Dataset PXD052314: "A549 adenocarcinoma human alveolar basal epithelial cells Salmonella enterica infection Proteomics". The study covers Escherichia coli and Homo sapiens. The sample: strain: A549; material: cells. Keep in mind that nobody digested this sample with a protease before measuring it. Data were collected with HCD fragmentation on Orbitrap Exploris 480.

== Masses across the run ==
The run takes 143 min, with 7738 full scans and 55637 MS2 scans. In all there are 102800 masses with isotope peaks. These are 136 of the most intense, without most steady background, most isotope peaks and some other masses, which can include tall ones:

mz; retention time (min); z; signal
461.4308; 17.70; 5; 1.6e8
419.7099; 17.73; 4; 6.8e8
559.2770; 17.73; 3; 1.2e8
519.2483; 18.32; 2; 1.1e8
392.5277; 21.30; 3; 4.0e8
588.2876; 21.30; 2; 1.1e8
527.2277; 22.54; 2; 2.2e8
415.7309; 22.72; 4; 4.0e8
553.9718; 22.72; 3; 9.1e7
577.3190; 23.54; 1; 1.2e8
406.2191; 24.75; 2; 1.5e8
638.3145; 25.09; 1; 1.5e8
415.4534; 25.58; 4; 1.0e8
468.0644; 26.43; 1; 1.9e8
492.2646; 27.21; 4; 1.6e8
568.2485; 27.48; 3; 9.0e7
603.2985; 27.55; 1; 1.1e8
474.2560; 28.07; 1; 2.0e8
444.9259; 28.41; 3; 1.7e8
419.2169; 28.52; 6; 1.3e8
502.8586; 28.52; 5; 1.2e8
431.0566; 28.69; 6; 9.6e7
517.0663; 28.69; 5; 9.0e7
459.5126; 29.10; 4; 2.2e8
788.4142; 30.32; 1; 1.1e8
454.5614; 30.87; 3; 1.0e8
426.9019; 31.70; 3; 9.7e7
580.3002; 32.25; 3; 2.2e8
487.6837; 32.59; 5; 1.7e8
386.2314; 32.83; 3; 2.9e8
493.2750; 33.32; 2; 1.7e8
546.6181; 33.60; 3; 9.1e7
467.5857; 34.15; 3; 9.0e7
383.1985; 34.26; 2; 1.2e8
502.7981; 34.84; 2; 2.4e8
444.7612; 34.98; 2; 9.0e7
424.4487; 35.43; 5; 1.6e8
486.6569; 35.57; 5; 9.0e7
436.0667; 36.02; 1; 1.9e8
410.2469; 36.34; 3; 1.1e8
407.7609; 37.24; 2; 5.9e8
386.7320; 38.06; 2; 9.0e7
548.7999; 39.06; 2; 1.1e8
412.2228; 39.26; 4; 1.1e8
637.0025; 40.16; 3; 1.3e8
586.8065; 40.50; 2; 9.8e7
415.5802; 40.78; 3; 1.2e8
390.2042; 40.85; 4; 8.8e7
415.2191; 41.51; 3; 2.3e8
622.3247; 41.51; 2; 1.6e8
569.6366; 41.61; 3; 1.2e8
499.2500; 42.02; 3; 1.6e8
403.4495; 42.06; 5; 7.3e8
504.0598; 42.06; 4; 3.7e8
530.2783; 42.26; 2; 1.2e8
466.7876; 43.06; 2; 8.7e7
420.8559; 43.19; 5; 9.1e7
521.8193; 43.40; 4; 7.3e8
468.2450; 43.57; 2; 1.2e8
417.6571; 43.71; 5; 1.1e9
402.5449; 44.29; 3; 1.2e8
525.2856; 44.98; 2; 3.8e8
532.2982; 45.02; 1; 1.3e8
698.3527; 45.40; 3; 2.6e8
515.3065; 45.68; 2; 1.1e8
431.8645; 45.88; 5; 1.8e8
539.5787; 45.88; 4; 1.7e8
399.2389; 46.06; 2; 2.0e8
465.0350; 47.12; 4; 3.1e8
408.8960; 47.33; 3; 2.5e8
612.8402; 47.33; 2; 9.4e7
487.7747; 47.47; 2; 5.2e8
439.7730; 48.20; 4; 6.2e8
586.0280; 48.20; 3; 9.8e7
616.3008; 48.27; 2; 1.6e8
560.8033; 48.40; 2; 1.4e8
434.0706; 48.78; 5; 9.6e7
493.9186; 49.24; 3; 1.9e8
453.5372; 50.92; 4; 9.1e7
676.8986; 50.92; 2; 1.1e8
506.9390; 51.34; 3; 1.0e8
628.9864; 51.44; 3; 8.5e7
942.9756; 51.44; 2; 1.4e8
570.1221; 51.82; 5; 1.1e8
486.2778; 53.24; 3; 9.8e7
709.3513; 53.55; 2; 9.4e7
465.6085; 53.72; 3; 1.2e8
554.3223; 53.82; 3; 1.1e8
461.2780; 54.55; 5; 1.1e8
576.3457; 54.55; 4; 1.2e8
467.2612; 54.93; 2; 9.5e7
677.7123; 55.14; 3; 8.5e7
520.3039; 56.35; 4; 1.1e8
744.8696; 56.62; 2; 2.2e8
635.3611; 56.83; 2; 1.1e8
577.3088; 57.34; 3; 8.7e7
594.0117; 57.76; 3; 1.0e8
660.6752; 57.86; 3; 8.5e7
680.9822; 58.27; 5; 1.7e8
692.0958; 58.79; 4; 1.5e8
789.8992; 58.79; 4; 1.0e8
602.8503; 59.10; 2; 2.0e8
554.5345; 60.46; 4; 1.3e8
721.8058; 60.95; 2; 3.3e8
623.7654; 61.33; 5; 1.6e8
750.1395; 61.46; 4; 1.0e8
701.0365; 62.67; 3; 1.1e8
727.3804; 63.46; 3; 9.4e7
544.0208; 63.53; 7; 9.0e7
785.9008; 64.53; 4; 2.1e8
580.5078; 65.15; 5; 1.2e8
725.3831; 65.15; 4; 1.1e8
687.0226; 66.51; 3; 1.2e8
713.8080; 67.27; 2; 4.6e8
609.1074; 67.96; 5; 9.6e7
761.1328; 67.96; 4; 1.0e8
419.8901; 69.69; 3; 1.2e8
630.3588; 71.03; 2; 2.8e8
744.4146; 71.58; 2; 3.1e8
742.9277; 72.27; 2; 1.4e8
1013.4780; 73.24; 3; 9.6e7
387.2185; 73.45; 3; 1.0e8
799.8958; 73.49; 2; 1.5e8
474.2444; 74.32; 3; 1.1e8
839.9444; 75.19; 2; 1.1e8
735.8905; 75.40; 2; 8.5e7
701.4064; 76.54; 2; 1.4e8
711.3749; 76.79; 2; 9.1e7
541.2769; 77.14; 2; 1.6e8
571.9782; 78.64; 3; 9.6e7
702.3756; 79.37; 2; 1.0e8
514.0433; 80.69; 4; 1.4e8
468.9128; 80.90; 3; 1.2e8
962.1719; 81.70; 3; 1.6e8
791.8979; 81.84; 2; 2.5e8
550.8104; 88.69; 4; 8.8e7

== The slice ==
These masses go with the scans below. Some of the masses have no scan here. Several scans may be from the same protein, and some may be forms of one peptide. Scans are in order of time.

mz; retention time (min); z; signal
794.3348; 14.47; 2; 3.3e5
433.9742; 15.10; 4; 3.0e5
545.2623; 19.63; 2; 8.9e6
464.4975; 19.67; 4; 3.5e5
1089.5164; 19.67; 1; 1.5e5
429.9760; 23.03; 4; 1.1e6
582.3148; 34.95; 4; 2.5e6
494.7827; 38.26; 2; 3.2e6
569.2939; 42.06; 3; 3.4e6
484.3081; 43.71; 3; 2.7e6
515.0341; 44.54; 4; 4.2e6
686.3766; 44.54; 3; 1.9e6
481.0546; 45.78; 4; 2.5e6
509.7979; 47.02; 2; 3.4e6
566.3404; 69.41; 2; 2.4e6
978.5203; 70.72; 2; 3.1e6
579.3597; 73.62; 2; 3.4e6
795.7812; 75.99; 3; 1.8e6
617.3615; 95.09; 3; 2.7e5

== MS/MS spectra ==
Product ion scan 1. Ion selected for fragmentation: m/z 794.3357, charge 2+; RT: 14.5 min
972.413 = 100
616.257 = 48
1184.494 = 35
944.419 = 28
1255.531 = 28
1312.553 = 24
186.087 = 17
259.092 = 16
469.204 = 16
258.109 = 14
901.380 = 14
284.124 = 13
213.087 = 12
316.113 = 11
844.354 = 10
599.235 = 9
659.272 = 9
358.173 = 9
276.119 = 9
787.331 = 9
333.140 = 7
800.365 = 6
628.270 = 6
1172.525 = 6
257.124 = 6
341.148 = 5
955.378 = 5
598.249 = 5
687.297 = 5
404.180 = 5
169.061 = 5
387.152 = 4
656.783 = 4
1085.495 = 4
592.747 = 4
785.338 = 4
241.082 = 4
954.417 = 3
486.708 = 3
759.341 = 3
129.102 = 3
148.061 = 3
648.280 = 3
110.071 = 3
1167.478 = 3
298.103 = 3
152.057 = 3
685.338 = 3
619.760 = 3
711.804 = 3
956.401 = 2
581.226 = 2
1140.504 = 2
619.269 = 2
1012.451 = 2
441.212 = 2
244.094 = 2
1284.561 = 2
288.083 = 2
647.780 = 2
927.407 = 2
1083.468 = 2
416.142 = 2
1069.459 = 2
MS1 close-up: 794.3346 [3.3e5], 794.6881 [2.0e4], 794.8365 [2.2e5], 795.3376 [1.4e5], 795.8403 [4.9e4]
Peak identities: 148.061 = y1 | 276.119 = y2 | 333.140 = y3 | 404.180 = y4 | 616.257 = y6 | 687.297 = y7 | 1085.495 = y11 | 1172.525 = y12 | 288.083 = b3 | 416.142 = b4 | 659.272 = b6 | 787.331 = b7 | 844.354 = b8 | 901.380 = b9 | 972.413 = b10 | 486.708 = b10++ | 1069.459 = b11 | 1184.494 = b12 | 592.747 = b12++ | 1255.531 = b13 | 628.270 = b13++ | 1312.553 = b14 | 656.783 = b14++ | 258.109 = y2-H2O | 259.092 = y2-NH3 | 316.113 = y3-NH3 | 387.152 = y4-NH3 | 598.249 = y6-H2O | 599.235 = y6-NH3 | 954.417 = b10-H2O | 955.378 = b10-NH3 | 1167.478 = b12-NH3 | 619.269 = b13-H2O++ | 619.760 = b13-NH3++ | 647.780 = b14-H2O++ | 711.804 = b15-H2O++ | 759.341 = a7 | 944.419 = a10 | 1284.561 = a14 | 785.338 = prec-H2O++ | 186.087 = QG internal | 213.087 = PD internal | 244.094 = DQ internal | 257.124 = AGQ internal | 284.124 = APD internal | 341.148 = GAPD internal | 469.204 = PDAGQ internal | 648.280 = b14-H2O++ iso1
Sequences that fit: {"GDDQSRQGGAPDAGQE": "very high, 99%"}
Source protein: T-complex protein 1 subunit gamma (CCT3, P49368)

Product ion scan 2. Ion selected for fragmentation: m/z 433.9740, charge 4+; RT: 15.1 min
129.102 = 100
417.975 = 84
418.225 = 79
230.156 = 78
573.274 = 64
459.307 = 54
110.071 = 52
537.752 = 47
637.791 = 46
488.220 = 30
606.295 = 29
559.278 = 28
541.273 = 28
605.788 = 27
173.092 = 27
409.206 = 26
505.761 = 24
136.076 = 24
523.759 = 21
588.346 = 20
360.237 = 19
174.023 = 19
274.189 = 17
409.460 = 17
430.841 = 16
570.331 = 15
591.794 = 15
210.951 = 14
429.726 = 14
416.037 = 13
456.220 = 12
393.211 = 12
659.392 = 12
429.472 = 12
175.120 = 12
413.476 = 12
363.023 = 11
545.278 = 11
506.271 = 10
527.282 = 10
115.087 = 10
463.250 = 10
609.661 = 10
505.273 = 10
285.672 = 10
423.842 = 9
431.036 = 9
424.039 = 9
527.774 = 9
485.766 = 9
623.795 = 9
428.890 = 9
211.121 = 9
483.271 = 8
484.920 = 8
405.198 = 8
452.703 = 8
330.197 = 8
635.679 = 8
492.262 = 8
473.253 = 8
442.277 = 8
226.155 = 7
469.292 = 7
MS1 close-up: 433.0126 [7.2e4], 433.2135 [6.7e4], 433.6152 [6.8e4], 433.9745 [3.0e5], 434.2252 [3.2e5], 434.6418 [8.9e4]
Peak identities: 274.189 = y2 | 459.307 = y4 | 230.156 = y4++ | 588.346 = y5 | 659.392 = y6 | 330.197 = y6++ | 452.703 = b7++ | 488.220 = b8++ | 537.752 = b9++ | 573.274 = b10++ | 637.791 = b11++ | 442.277 = y4-NH3 | 570.331 = y5-H2O | 285.672 = y5-H2O++ | 211.121 = b2-NH3 | 417.975 = prec-CH4SO++++ | 429.472 = prec-H2O++++ | 429.726 = prec-NH3++++ | 418.225 = prec-CH4SO++++ iso1
Sequences that fit: {"AREEM[+15.9949]DRAVAEGKRV": "high, 90%"}
Source protein: Bifunctional coenzyme A synthase (COASY, Q13057)

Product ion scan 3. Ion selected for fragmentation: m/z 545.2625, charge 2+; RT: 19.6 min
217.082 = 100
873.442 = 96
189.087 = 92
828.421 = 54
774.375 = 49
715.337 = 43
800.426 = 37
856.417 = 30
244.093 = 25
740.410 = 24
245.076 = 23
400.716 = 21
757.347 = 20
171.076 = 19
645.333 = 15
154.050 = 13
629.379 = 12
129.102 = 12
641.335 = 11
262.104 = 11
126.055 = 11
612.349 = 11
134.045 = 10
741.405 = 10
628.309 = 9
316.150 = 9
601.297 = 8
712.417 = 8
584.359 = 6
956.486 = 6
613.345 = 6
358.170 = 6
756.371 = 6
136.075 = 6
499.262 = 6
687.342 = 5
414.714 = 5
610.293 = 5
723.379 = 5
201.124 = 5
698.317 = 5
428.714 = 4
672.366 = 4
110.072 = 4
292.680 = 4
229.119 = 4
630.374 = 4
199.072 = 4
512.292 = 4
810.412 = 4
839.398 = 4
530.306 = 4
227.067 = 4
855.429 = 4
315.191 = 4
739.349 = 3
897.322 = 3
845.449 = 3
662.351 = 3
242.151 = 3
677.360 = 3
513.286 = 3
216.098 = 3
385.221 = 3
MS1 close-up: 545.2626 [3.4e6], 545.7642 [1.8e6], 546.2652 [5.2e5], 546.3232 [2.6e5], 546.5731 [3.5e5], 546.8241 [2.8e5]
Peak identities: 134.045 = y1 | 262.104 = y2 | 645.333 = y5 | 774.375 = y6 | 873.442 = y7 | 217.082 = b2 | 316.150 = b3 | 601.297 = b5 | 715.337 = b6 | 358.170 = b6++ | 828.421 = b7 | 414.714 = b7++ | 956.486 = b8 | 244.093 = y2-H2O | 245.076 = y2-NH3 | 628.309 = y5-NH3 | 756.371 = y6-H2O | 757.347 = y6-NH3 | 855.429 = y7-H2O | 856.417 = y7-NH3 | 428.714 = y7-NH3++ | 199.072 = b2-H2O | 698.317 = b6-NH3 | 810.412 = b7-H2O | 189.087 = a2 | 687.342 = a6 | 800.426 = a7 | 201.124 = EV-CO internal | 229.119 = EV internal | 242.151 = LQ internal | 385.221 = VER internal | 499.262 = VERN internal | 512.292 = RNLQ internal
Sequences that fit: {"SEVERNLQD": "very high, 99%"}
Source protein: T-complex protein 1 subunit gamma (CCT3, P49368)

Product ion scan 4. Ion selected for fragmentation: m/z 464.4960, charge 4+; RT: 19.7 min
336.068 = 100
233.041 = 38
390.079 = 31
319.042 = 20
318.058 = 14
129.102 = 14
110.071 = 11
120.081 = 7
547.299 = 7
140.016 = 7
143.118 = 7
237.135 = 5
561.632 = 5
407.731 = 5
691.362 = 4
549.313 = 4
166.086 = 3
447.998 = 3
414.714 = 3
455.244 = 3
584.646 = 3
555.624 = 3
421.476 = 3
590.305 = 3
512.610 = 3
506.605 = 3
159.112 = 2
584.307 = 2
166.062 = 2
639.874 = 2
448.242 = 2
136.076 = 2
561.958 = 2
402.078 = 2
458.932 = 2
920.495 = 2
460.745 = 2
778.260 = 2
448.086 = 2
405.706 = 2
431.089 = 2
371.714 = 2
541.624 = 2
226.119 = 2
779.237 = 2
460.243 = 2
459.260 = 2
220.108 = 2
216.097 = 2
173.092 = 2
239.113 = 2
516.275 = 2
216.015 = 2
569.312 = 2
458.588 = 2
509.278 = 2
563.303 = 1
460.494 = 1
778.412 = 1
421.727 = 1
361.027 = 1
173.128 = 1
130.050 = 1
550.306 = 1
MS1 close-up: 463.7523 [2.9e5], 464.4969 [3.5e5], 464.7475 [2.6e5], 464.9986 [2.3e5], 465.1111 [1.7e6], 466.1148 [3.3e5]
Peak identities: 166.086 = y1 | 549.313 = y4 | 920.495 = y8 | 460.745 = y8++ | 509.278 = y13+++ | 547.299 = y14+++ | 216.097 = b2 | 516.275 = y9-NH3++ | 460.243 = prec-NH3++++ | 110.071 = imm(H) | 120.081 = imm(F) | 460.494 = prec-NH3++++ iso1
Sequences that fit: {"SQNARHLQGGEKQRVF": "low, 55%"}
Source protein: Cell cycle and apoptosis regulator protein 2 (CCAR2, Q8N163), if the peptide is right

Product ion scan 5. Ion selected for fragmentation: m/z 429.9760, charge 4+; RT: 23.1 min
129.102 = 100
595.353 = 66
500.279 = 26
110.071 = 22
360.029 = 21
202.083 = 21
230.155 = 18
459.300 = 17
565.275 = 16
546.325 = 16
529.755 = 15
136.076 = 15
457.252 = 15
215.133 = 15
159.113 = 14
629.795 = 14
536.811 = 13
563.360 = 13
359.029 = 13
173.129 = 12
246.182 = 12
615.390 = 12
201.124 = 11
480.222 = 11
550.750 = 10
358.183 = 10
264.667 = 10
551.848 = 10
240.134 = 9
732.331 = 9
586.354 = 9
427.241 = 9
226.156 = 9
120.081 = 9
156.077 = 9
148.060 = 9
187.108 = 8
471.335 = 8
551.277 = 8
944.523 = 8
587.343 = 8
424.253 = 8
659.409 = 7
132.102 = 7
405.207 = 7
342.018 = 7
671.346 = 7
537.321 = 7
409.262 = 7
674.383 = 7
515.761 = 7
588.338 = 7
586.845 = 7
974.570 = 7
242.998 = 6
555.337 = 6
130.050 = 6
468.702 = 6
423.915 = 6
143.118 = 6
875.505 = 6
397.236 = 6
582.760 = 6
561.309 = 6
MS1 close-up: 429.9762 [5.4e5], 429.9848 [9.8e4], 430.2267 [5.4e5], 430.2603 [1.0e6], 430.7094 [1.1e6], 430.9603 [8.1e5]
Compared with scan 2, this peptide measures about 15.99 Da lighter. The peaks in common include that scan's y4 and y4++. Shifted by that mass, divided by the ion's charge: that scan's b8++ to 480.222, b9++ to 529.755, b10++ to 565.275, b11++ to 629.795.
Peak identities: 459.300 = y4 | 230.155 = y4++ | 480.222 = b8++ | 529.755 = b9++ | 565.275 = b10++ | 629.795 = b11++
Sequences that fit: {"AREEMDRAVAEGKRV": "high, 90%"}
Source protein: Bifunctional coenzyme A synthase (COASY, Q13057)

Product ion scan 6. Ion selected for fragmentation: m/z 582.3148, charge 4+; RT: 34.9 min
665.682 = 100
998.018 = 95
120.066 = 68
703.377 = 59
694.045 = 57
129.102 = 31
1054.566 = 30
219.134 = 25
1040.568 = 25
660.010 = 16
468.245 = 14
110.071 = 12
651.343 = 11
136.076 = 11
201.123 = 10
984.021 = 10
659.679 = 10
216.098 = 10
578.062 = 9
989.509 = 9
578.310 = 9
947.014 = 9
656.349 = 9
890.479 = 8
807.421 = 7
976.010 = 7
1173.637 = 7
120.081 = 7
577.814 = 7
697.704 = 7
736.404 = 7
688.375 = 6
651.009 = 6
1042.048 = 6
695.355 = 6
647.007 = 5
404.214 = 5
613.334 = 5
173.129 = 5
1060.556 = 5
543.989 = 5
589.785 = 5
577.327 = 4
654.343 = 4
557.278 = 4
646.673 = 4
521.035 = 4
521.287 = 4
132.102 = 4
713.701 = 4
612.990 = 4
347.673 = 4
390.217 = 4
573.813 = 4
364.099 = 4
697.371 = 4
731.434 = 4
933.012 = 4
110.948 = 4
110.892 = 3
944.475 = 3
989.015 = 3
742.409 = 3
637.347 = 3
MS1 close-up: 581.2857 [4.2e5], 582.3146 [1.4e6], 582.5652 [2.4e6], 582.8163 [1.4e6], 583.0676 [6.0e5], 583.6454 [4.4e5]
Peak identities: 120.066 = y1 | 219.134 = y2 | 216.098 = b2 | 557.278 = b5 | 347.673 = b6++ | 807.421 = b7 | 404.214 = b7++ | 468.245 = b8++ | 589.785 = b11++ | 612.990 = b16+++ | 646.673 = b17+++ | 998.018 = b18++ | 665.682 = b18+++ | 1054.566 = b19++ | 703.377 = b19+++ | 736.404 = b20+++ | 201.123 = y2-H2O | 989.015 = b18-H2O++ | 989.509 = b18-NH3++ | 577.814 = prec-H2O++++ | 578.062 = prec-NH3++++ | 110.071 = imm(H) | 120.081 = imm(F) | 578.310 = prec-NH3++++ iso1 | 647.007 = b17+++ iso1
Sequences that fit: {"SQNARHLQGGEKQRVFTGIVT": "very high, 99%"}
Source protein: Cell cycle and apoptosis regulator protein 2 (CCAR2, Q8N163)

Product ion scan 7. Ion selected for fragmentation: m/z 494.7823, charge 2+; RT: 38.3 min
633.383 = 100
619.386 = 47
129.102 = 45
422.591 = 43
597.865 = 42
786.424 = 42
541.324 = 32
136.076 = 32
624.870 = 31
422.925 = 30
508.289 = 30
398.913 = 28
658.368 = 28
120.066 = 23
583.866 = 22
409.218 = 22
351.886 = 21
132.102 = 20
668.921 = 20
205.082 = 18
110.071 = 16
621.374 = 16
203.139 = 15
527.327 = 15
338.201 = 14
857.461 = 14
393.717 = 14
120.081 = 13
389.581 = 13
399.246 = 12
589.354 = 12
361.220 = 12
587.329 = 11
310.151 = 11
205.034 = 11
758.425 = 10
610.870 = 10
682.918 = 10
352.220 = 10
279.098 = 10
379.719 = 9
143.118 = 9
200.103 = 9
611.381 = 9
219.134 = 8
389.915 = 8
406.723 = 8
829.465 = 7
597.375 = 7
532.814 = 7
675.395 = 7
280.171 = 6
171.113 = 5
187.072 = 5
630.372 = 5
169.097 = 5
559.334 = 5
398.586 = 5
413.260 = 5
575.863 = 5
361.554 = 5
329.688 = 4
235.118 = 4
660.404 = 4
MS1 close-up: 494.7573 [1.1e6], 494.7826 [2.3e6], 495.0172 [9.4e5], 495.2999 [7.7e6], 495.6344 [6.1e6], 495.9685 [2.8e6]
Peak identities: 132.102 = y1 | 203.139 = y2 | 587.329 = b5 | 658.368 = b6 | 329.688 = b6++ | 786.424 = b7 | 393.717 = b7++ | 857.461 = b8 | 559.334 = a5 | 630.372 = a6 | 829.465 = a8 | 136.076 = imm(Y)
Sequences that fit: {"PYRAVAQAL": "high, 95%"}
Source protein: T-complex protein 1 subunit gamma (CCT3, P49368)

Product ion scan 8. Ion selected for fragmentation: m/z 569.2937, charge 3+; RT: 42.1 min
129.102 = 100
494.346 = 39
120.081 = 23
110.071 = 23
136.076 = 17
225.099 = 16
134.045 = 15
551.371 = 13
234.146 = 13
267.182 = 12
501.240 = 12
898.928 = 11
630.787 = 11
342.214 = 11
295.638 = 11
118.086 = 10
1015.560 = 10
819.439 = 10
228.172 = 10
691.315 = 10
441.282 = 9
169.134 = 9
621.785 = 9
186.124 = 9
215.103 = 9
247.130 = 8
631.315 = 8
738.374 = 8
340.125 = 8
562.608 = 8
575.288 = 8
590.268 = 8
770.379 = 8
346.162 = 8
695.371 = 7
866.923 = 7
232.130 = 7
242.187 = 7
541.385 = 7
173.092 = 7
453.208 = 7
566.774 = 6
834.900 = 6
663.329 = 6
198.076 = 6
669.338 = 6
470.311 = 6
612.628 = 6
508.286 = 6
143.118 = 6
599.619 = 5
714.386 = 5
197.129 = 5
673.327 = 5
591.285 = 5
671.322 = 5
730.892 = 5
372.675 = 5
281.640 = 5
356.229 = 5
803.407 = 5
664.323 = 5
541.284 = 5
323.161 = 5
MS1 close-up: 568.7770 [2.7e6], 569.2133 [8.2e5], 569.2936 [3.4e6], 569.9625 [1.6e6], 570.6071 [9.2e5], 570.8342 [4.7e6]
Peak identities: 234.146 = y2 | 819.439 = y7 | 1015.560 = y9 | 508.286 = y9++ | 225.099 = b2 | 340.125 = b3 | 453.208 = b4 | 590.268 = b5 | 295.638 = b5++ | 691.315 = b6 | 346.162 = b6++ | 501.240 = b9++ | 630.787 = b11++ | 621.785 = b11-H2O++ | 671.322 = b12-H2O++ | 669.338 = PVNMQV internal | 110.071 = imm(H)
Sequences that fit: {"SHDIHTPVNMQVLKS": "very high, 99%"}
Source protein: Zinc finger CCCH-type antiviral protein 1-like (ZC3HAV1L, Q96H79)

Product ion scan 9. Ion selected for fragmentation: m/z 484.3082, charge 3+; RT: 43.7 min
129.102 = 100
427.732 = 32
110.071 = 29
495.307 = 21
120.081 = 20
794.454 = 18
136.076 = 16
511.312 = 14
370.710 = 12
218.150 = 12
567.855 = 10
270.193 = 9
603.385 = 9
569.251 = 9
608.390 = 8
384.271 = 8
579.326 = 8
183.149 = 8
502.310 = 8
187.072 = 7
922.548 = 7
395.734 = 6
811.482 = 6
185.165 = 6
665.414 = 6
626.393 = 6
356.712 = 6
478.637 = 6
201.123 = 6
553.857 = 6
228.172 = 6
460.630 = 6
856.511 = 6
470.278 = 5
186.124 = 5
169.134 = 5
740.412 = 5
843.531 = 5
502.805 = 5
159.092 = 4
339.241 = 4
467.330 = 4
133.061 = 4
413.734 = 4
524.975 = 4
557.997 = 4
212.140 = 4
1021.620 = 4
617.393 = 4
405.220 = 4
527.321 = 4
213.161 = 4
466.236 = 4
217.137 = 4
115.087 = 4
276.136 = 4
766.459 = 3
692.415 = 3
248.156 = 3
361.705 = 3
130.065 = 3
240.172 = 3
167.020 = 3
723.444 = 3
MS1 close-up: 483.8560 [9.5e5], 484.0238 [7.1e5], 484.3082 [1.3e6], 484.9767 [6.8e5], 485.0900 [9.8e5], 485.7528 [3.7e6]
Peak identities: 218.150 = y2 | 843.531 = y8 | 270.193 = b2 | 495.307 = b4 | 248.156 = b4++ | 608.390 = b5 | 665.414 = b6 | 794.454 = b7 | 922.548 = b8 | 1021.620 = b9 | 511.312 = b9++ | 567.855 = b10++ | 617.393 = b11++ | 201.123 = y2-NH3 | 502.310 = b9-H2O++ | 502.805 = b9-NH3++ | 766.459 = a7 | 478.637 = prec-NH3+++
Sequences that fit: {"RLPQLGEKVLVKA": "very high, 99%"}
Source protein: Cell cycle and apoptosis regulator protein 2 (CCAR2, Q8N163)

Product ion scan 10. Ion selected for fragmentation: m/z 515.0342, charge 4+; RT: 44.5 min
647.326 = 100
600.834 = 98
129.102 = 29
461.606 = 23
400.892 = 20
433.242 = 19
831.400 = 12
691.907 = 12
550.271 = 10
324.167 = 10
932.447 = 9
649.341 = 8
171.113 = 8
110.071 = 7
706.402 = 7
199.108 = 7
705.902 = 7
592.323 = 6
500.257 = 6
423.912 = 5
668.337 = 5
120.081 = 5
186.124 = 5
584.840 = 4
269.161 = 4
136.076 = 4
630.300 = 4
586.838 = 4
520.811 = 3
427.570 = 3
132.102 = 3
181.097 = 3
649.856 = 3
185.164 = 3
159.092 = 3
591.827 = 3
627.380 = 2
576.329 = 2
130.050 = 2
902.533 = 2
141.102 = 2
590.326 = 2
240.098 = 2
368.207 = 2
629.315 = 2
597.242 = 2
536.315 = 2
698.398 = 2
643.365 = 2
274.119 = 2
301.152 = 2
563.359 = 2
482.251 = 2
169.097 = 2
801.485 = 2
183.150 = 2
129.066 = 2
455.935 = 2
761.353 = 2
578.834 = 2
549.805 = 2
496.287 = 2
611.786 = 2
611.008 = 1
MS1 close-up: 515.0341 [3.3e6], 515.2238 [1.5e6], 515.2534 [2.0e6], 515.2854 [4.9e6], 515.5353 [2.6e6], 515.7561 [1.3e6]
Peak identities: 550.271 = y5 | 647.326 = y6 | 324.167 = y6++ | 643.365 = y16+++ | 130.050 = b1 | 600.834 = b9++ | 400.892 = b9+++ | 433.242 = b10+++ | 705.902 = b11++ | 630.300 = y6-NH3 | 240.098 = b2-H2O | 591.827 = b9-H2O++ | 592.323 = b9-NH3++ | 368.207 = PGGR internal | 120.081 = imm(F) | 706.402 = b11++ iso1
Sequences that fit: {"[+42.0106]-SQFKRQRINPLPGGRNF": "high, 90%"}
Source protein: Cell cycle and apoptosis regulator protein 2 (CCAR2, Q8N163)
Probable second peptide in the scan: PTYGDLNHL, charge 2, m/z 515.25; its peaks: 132.102 = y1 | 199.108 = b2 | 269.161 = y2 | 496.287 = y4 | 668.337 = y6 | 831.400 = y7 | 932.447 = y8

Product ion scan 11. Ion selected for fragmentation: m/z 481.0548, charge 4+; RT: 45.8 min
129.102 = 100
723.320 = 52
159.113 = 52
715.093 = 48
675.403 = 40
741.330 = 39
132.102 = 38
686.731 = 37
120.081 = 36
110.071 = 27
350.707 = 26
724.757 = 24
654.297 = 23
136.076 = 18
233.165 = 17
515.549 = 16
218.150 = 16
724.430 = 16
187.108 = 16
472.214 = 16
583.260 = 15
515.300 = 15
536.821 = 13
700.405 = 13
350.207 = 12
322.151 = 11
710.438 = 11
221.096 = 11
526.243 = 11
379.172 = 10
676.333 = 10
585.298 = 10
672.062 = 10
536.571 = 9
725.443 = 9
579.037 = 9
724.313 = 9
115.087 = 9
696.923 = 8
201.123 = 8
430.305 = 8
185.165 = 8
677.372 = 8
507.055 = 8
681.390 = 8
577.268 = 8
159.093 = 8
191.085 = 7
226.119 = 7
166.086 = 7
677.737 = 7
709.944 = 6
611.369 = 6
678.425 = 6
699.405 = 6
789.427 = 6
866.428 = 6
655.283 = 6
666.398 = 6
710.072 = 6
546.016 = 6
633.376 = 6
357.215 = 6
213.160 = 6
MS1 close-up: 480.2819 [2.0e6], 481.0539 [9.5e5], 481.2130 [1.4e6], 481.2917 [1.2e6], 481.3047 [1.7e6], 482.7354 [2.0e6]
Peak identities: 218.150 = y2 | 159.113 = y3++ | 430.305 = y4 | 546.016 = y15+++ | 579.037 = y16+++ | 187.108 = b2 | 696.923 = b13++ | 201.123 = y2-NH3
Sequences that fit: {"SVVKGRLPQLGEKVLVKA": "moderate, 75%"}
Source protein: Cell cycle and apoptosis regulator protein 2 (CCAR2, Q8N163), if the peptide is right

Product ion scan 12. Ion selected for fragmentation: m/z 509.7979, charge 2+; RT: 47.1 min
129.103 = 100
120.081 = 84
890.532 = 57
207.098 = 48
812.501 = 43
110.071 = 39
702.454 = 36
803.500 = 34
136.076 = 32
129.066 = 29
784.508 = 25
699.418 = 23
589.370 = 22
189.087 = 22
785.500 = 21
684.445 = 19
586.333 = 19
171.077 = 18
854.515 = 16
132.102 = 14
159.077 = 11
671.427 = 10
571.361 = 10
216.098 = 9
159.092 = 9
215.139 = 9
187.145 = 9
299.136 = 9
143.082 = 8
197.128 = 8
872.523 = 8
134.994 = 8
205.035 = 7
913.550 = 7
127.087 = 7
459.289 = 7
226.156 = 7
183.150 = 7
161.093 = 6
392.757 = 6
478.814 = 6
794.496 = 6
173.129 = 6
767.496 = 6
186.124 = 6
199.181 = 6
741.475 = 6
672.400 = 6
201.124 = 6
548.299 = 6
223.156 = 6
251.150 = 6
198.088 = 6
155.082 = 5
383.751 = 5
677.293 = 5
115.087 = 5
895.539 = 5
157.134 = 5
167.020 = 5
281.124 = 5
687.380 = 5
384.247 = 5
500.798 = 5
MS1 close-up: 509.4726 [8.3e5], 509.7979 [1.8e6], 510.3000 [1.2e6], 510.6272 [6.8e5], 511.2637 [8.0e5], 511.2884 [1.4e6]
Peak identities: 207.098 = y2 | 589.370 = y5 | 702.454 = y6 | 803.500 = y7 | 890.532 = y8 | 129.066 = b2 | 216.098 = b3 | 586.333 = b6 | 699.418 = b7 | 812.501 = b8 | 913.550 = b9 | 189.087 = y2-H2O | 571.361 = y5-H2O | 684.445 = y6-H2O | 872.523 = y8-H2O | 198.088 = b3-H2O | 299.136 = b4-H2O | 794.496 = b8-H2O | 895.539 = b9-H2O | 671.427 = a7 | 784.508 = a8 | 500.798 = prec-H2O++ | 159.077 = AS internal | 187.145 = TI-CO internal | 197.128 = TI-H2O internal | 215.139 = TI internal
Sequences that fit: {"GASTIRLLTS": "very high, 99%"}
Source protein: T-complex protein 1 subunit gamma (CCT3, P49368)

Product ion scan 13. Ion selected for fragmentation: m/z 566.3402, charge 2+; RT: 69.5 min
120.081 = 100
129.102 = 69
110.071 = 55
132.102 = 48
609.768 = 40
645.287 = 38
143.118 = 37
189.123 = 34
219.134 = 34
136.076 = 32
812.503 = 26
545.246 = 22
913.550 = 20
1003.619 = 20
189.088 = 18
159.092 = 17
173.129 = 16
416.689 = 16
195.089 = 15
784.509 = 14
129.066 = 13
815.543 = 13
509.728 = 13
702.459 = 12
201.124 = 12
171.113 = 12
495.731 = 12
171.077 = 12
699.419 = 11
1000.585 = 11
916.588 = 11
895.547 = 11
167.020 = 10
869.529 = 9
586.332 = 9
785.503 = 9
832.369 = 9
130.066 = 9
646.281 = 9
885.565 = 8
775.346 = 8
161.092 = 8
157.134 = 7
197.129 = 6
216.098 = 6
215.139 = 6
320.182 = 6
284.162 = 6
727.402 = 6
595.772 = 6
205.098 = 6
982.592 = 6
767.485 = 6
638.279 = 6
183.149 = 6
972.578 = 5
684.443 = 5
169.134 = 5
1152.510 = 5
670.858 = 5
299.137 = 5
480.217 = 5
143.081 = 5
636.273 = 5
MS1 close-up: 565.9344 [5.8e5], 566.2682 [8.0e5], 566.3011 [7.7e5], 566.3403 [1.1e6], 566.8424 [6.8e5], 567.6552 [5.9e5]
Compared with scan 12, this peptide measures about 113.08 Da heavier. The peaks in common include scan 12's b2, b3, b6, b7, b8 and b9. Shifted by that mass: scan 12's y2 to 320.182 (y3 here), y5 to 702.459 (y6 here), y6 to 815.543 (y7 here), y7 to 916.588 (y8 here), y8 to 1003.619 (y9 here).
Peak identities: 132.102 = y1 | 219.134 = y2 | 320.182 = y3 | 702.459 = y6 | 815.543 = y7 | 916.588 = y8 | 1003.619 = y9 | 129.066 = b2 | 216.098 = b3 | 586.332 = b6 | 699.419 = b7 | 812.503 = b8 | 913.550 = b9 | 1000.585 = b10 | 201.124 = y2-H2O | 684.443 = y6-H2O | 299.137 = b4-H2O | 895.547 = b9-H2O | 784.509 = a8
Sequences that fit: {"GASTIRLLTSL": "very high, 99%"}
Source protein: T-complex protein 1 subunit gamma (CCT3, P49368)

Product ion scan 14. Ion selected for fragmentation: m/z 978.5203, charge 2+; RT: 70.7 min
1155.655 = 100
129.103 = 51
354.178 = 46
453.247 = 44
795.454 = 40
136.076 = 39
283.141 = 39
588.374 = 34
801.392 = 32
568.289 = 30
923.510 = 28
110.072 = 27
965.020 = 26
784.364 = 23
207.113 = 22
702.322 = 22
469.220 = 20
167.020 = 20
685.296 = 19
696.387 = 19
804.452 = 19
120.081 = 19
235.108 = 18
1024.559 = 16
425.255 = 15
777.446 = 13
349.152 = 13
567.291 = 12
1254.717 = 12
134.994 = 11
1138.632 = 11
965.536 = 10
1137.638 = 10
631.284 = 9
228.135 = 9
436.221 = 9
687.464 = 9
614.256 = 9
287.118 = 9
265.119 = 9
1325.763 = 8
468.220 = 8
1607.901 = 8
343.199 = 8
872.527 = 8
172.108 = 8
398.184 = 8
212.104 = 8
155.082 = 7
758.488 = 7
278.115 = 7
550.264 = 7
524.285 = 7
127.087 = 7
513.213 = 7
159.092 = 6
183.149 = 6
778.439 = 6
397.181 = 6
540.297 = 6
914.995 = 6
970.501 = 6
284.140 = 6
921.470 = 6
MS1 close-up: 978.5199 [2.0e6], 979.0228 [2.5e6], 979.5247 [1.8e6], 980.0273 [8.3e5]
Peak identities: 588.374 = y5 | 872.527 = y8 | 1155.655 = y10 | 1254.717 = y11 | 1325.763 = y12 | 1607.901 = y15 | 804.452 = y15++ | 235.108 = b2 | 349.152 = b3 | 631.284 = b6 | 702.322 = b7 | 801.392 = b8 | 343.199 = y3-H2O | 1137.638 = y10-H2O | 1138.632 = y10-NH3 | 795.454 = y15-H2O++ | 614.256 = b6-NH3 | 685.296 = b7-NH3 | 784.364 = b8-NH3 | 207.113 = a2 | 127.087 = PG-CO internal | 155.082 = PG internal | 212.104 = NP internal | 228.135 = VQ internal | 278.115 = YN internal | 283.141 = PGQ internal | 284.140 = PW internal | 354.178 = PGQA internal | 397.181 = NPGQ internal | 398.184 = PWN internal | 453.247 = PGQAV internal | 469.220 = PWNA internal | 568.289 = PWNAV internal | 696.387 = PWNAVK internal | 136.076 = imm(Y) | 159.092 = imm(W)
Sequences that fit: {"AYNPGQAVPWNAVKVQTL": "high, 90%"}
Source protein: Cell cycle and apoptosis regulator protein 2 (CCAR2, Q8N163)

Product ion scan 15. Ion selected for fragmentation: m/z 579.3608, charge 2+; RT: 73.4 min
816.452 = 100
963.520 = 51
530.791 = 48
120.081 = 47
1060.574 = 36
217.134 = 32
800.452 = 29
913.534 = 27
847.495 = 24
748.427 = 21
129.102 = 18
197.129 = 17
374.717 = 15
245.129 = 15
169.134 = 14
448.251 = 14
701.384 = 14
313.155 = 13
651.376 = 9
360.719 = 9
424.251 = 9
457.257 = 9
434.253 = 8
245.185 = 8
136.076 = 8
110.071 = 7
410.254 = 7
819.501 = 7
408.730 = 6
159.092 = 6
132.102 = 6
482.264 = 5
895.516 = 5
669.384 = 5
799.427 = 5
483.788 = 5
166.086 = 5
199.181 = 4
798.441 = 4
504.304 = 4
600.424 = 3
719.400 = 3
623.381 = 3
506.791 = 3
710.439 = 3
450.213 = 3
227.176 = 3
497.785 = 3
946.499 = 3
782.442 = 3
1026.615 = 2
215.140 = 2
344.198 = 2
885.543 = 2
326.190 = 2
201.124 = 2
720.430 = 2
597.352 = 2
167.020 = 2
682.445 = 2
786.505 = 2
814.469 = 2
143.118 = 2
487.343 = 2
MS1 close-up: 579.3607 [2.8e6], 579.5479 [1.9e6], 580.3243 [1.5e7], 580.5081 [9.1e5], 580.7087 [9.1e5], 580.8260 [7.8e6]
Peak identities: 132.102 = y1 | 245.185 = y2 | 701.384 = b7 | 800.452 = b8 | 913.534 = b9 | 1026.615 = b10 | 227.176 = y2-H2O | 782.442 = b8-H2O | 885.543 = a9
Sequences that fit: {"KTAVETAVLLL": "high, 90%"}
Source protein: T-complex protein 1 subunit gamma (CCT3, P49368)
Probable second peptide in the scan: VPFPRLHFF, charge 2, m/z 580.32; its peaks: 166.086 = y1 | 197.129 = b2 | 313.155 = y2 | 344.198 = b3 | 450.213 = y3 | 597.352 = b5 | 710.439 = b6 | 719.400 = y5 | 816.452 = y6 | 847.495 = b7 | 963.520 = y7 | 1060.574 = y8

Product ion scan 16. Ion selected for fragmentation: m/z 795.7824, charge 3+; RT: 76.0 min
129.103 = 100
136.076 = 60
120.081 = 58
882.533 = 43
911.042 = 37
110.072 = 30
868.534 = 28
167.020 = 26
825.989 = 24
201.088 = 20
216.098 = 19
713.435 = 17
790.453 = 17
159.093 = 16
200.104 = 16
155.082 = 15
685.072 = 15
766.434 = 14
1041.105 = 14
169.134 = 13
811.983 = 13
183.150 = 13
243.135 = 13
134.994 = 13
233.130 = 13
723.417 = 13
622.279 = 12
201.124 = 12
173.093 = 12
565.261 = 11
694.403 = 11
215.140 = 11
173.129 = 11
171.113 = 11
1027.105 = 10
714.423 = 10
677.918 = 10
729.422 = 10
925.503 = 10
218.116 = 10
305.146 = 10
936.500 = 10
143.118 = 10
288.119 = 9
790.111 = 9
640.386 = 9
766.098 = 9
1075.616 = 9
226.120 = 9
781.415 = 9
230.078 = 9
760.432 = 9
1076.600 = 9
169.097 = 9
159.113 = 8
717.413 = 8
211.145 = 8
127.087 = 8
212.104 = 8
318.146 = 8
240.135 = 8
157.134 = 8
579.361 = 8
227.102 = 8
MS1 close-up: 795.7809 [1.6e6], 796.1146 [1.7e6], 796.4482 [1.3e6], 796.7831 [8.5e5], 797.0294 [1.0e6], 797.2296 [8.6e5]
Peak identities: 218.116 = y2 | 305.146 = y3 | 565.261 = y5 | 622.279 = y6 | 677.918 = b12++ | 713.435 = b13++ | 790.453 = b15++ | 825.989 = b16++ | 882.533 = b17++ | 911.042 = b18++ | 1041.105 = b20++ | 200.104 = y2-H2O | 201.088 = y2-NH3 | 288.119 = y3-NH3 | 1076.600 = y21-NH3++ | 1075.616 = b21-H2O++ | 790.111 = prec-NH3+++ | 226.120 = APG internal | 318.146 = GPY internal | 136.076 = imm(Y)
Sequences that fit: {"[+42.0106]-SSLIRRVISTAKAPGAIGPYSQA": "high, 90%"}
Source protein: 2-iminobutanoate/2-iminopropanoate deaminase (RIDA, P52758)

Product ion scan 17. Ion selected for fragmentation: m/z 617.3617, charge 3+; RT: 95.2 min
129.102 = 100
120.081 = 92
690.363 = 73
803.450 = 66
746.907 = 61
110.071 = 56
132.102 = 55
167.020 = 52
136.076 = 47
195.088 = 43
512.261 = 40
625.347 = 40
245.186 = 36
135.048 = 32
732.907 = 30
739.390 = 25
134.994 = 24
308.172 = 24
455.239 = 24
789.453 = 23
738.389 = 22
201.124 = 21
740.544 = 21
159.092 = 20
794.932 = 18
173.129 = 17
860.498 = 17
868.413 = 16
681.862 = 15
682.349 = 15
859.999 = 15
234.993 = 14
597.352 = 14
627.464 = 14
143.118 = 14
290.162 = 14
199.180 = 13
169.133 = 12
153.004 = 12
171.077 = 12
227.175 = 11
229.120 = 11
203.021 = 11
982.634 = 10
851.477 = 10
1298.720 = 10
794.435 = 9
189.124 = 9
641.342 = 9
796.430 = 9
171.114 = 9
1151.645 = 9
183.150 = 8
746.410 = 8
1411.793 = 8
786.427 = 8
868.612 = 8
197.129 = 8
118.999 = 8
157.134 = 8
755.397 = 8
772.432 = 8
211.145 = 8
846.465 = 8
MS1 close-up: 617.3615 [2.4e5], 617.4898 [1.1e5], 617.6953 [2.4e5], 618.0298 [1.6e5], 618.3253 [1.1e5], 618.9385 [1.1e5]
Peak identities: 132.102 = y1 | 245.186 = y2 | 740.544 = y6 | 982.634 = y8 | 195.088 = b2 | 308.172 = b3 | 455.239 = b4 | 512.261 = b5 | 625.347 = b6 | 739.390 = b7 | 690.363 = b12++ | 746.907 = b13++ | 803.450 = b14++ | 227.175 = y2-H2O | 290.162 = b3-H2O | 738.389 = b13-NH3++ | 794.932 = b14-NH3++ | 851.477 = b15-NH3++ | 597.352 = a6 | 143.118 = GL-CO internal | 171.114 = GL internal | 110.071 = imm(H) | 120.081 = imm(F)
Sequences that fit: {"HGLFGLNENQLRILLL": "very high, 99%"}
Source protein: Zinc finger CCCH-type antiviral protein 1-like (ZC3HAV1L, Q96H79)

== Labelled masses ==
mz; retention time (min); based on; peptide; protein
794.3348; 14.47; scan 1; GDDQSRQGGAPDAGQE; CCT3
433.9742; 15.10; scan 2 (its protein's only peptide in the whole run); AREEM[+15.9949]DRAVAEGKRV; COASY (rests on one peptide)
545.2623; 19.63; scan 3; SEVERNLQD; CCT3
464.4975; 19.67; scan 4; SQNARHLQGGEKQRVF (uncertain); CCAR2, if the peptide is right
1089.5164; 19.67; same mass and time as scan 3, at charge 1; SEVERNLQD; CCT3
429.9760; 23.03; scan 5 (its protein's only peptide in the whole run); AREEMDRAVAEGKRV; COASY (rests on one peptide)
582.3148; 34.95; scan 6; SQNARHLQGGEKQRVFTGIVT; CCAR2
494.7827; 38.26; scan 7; PYRAVAQAL; CCT3
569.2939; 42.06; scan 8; SHDIHTPVNMQVLKS; ZC3HAV1L
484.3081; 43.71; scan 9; RLPQLGEKVLVKA; CCAR2
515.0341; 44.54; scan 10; [+42.0106]-SQFKRQRINPLPGGRNF; CCAR2
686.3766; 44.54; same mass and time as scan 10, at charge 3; [+42.0106]-SQFKRQRINPLPGGRNF; CCAR2
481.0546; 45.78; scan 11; SVVKGRLPQLGEKVLVKA (uncertain); CCAR2, if the peptide is right
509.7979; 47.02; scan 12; GASTIRLLTS; CCT3
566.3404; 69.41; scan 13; GASTIRLLTSL; CCT3
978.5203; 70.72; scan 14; AYNPGQAVPWNAVKVQTL; CCAR2
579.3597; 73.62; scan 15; KTAVETAVLLL; CCT3
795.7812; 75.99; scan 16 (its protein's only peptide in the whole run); [+42.0106]-SSLIRRVISTAKAPGAIGPYSQA; RIDA (rests on one peptide)
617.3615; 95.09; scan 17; HGLFGLNENQLRILLL; ZC3HAV1L

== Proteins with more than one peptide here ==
- Scans 1, 3, 7, 12, 13 and 15: 6 peptides of T-complex protein 1 subunit gamma (CCT3, P49368). These scans cover residues 385-393, 436-444, 456-466, 507-517 and 530-545 of its 545 residues.
- Scans 6, 9, 10 and 14: 4 peptides of Cell cycle and apoptosis regulator protein 2 (CCAR2, Q8N163). These scans cover residues 2-18, 43-63 and 86-116 of its 923 residues. Scans 4 and 11 may belong here too.
- Scans 8 and 17: 2 peptides of Zinc finger CCCH-type antiviral protein 1-like (ZC3HAV1L, Q96H79). These scans cover residues 128-158 of its 300 residues.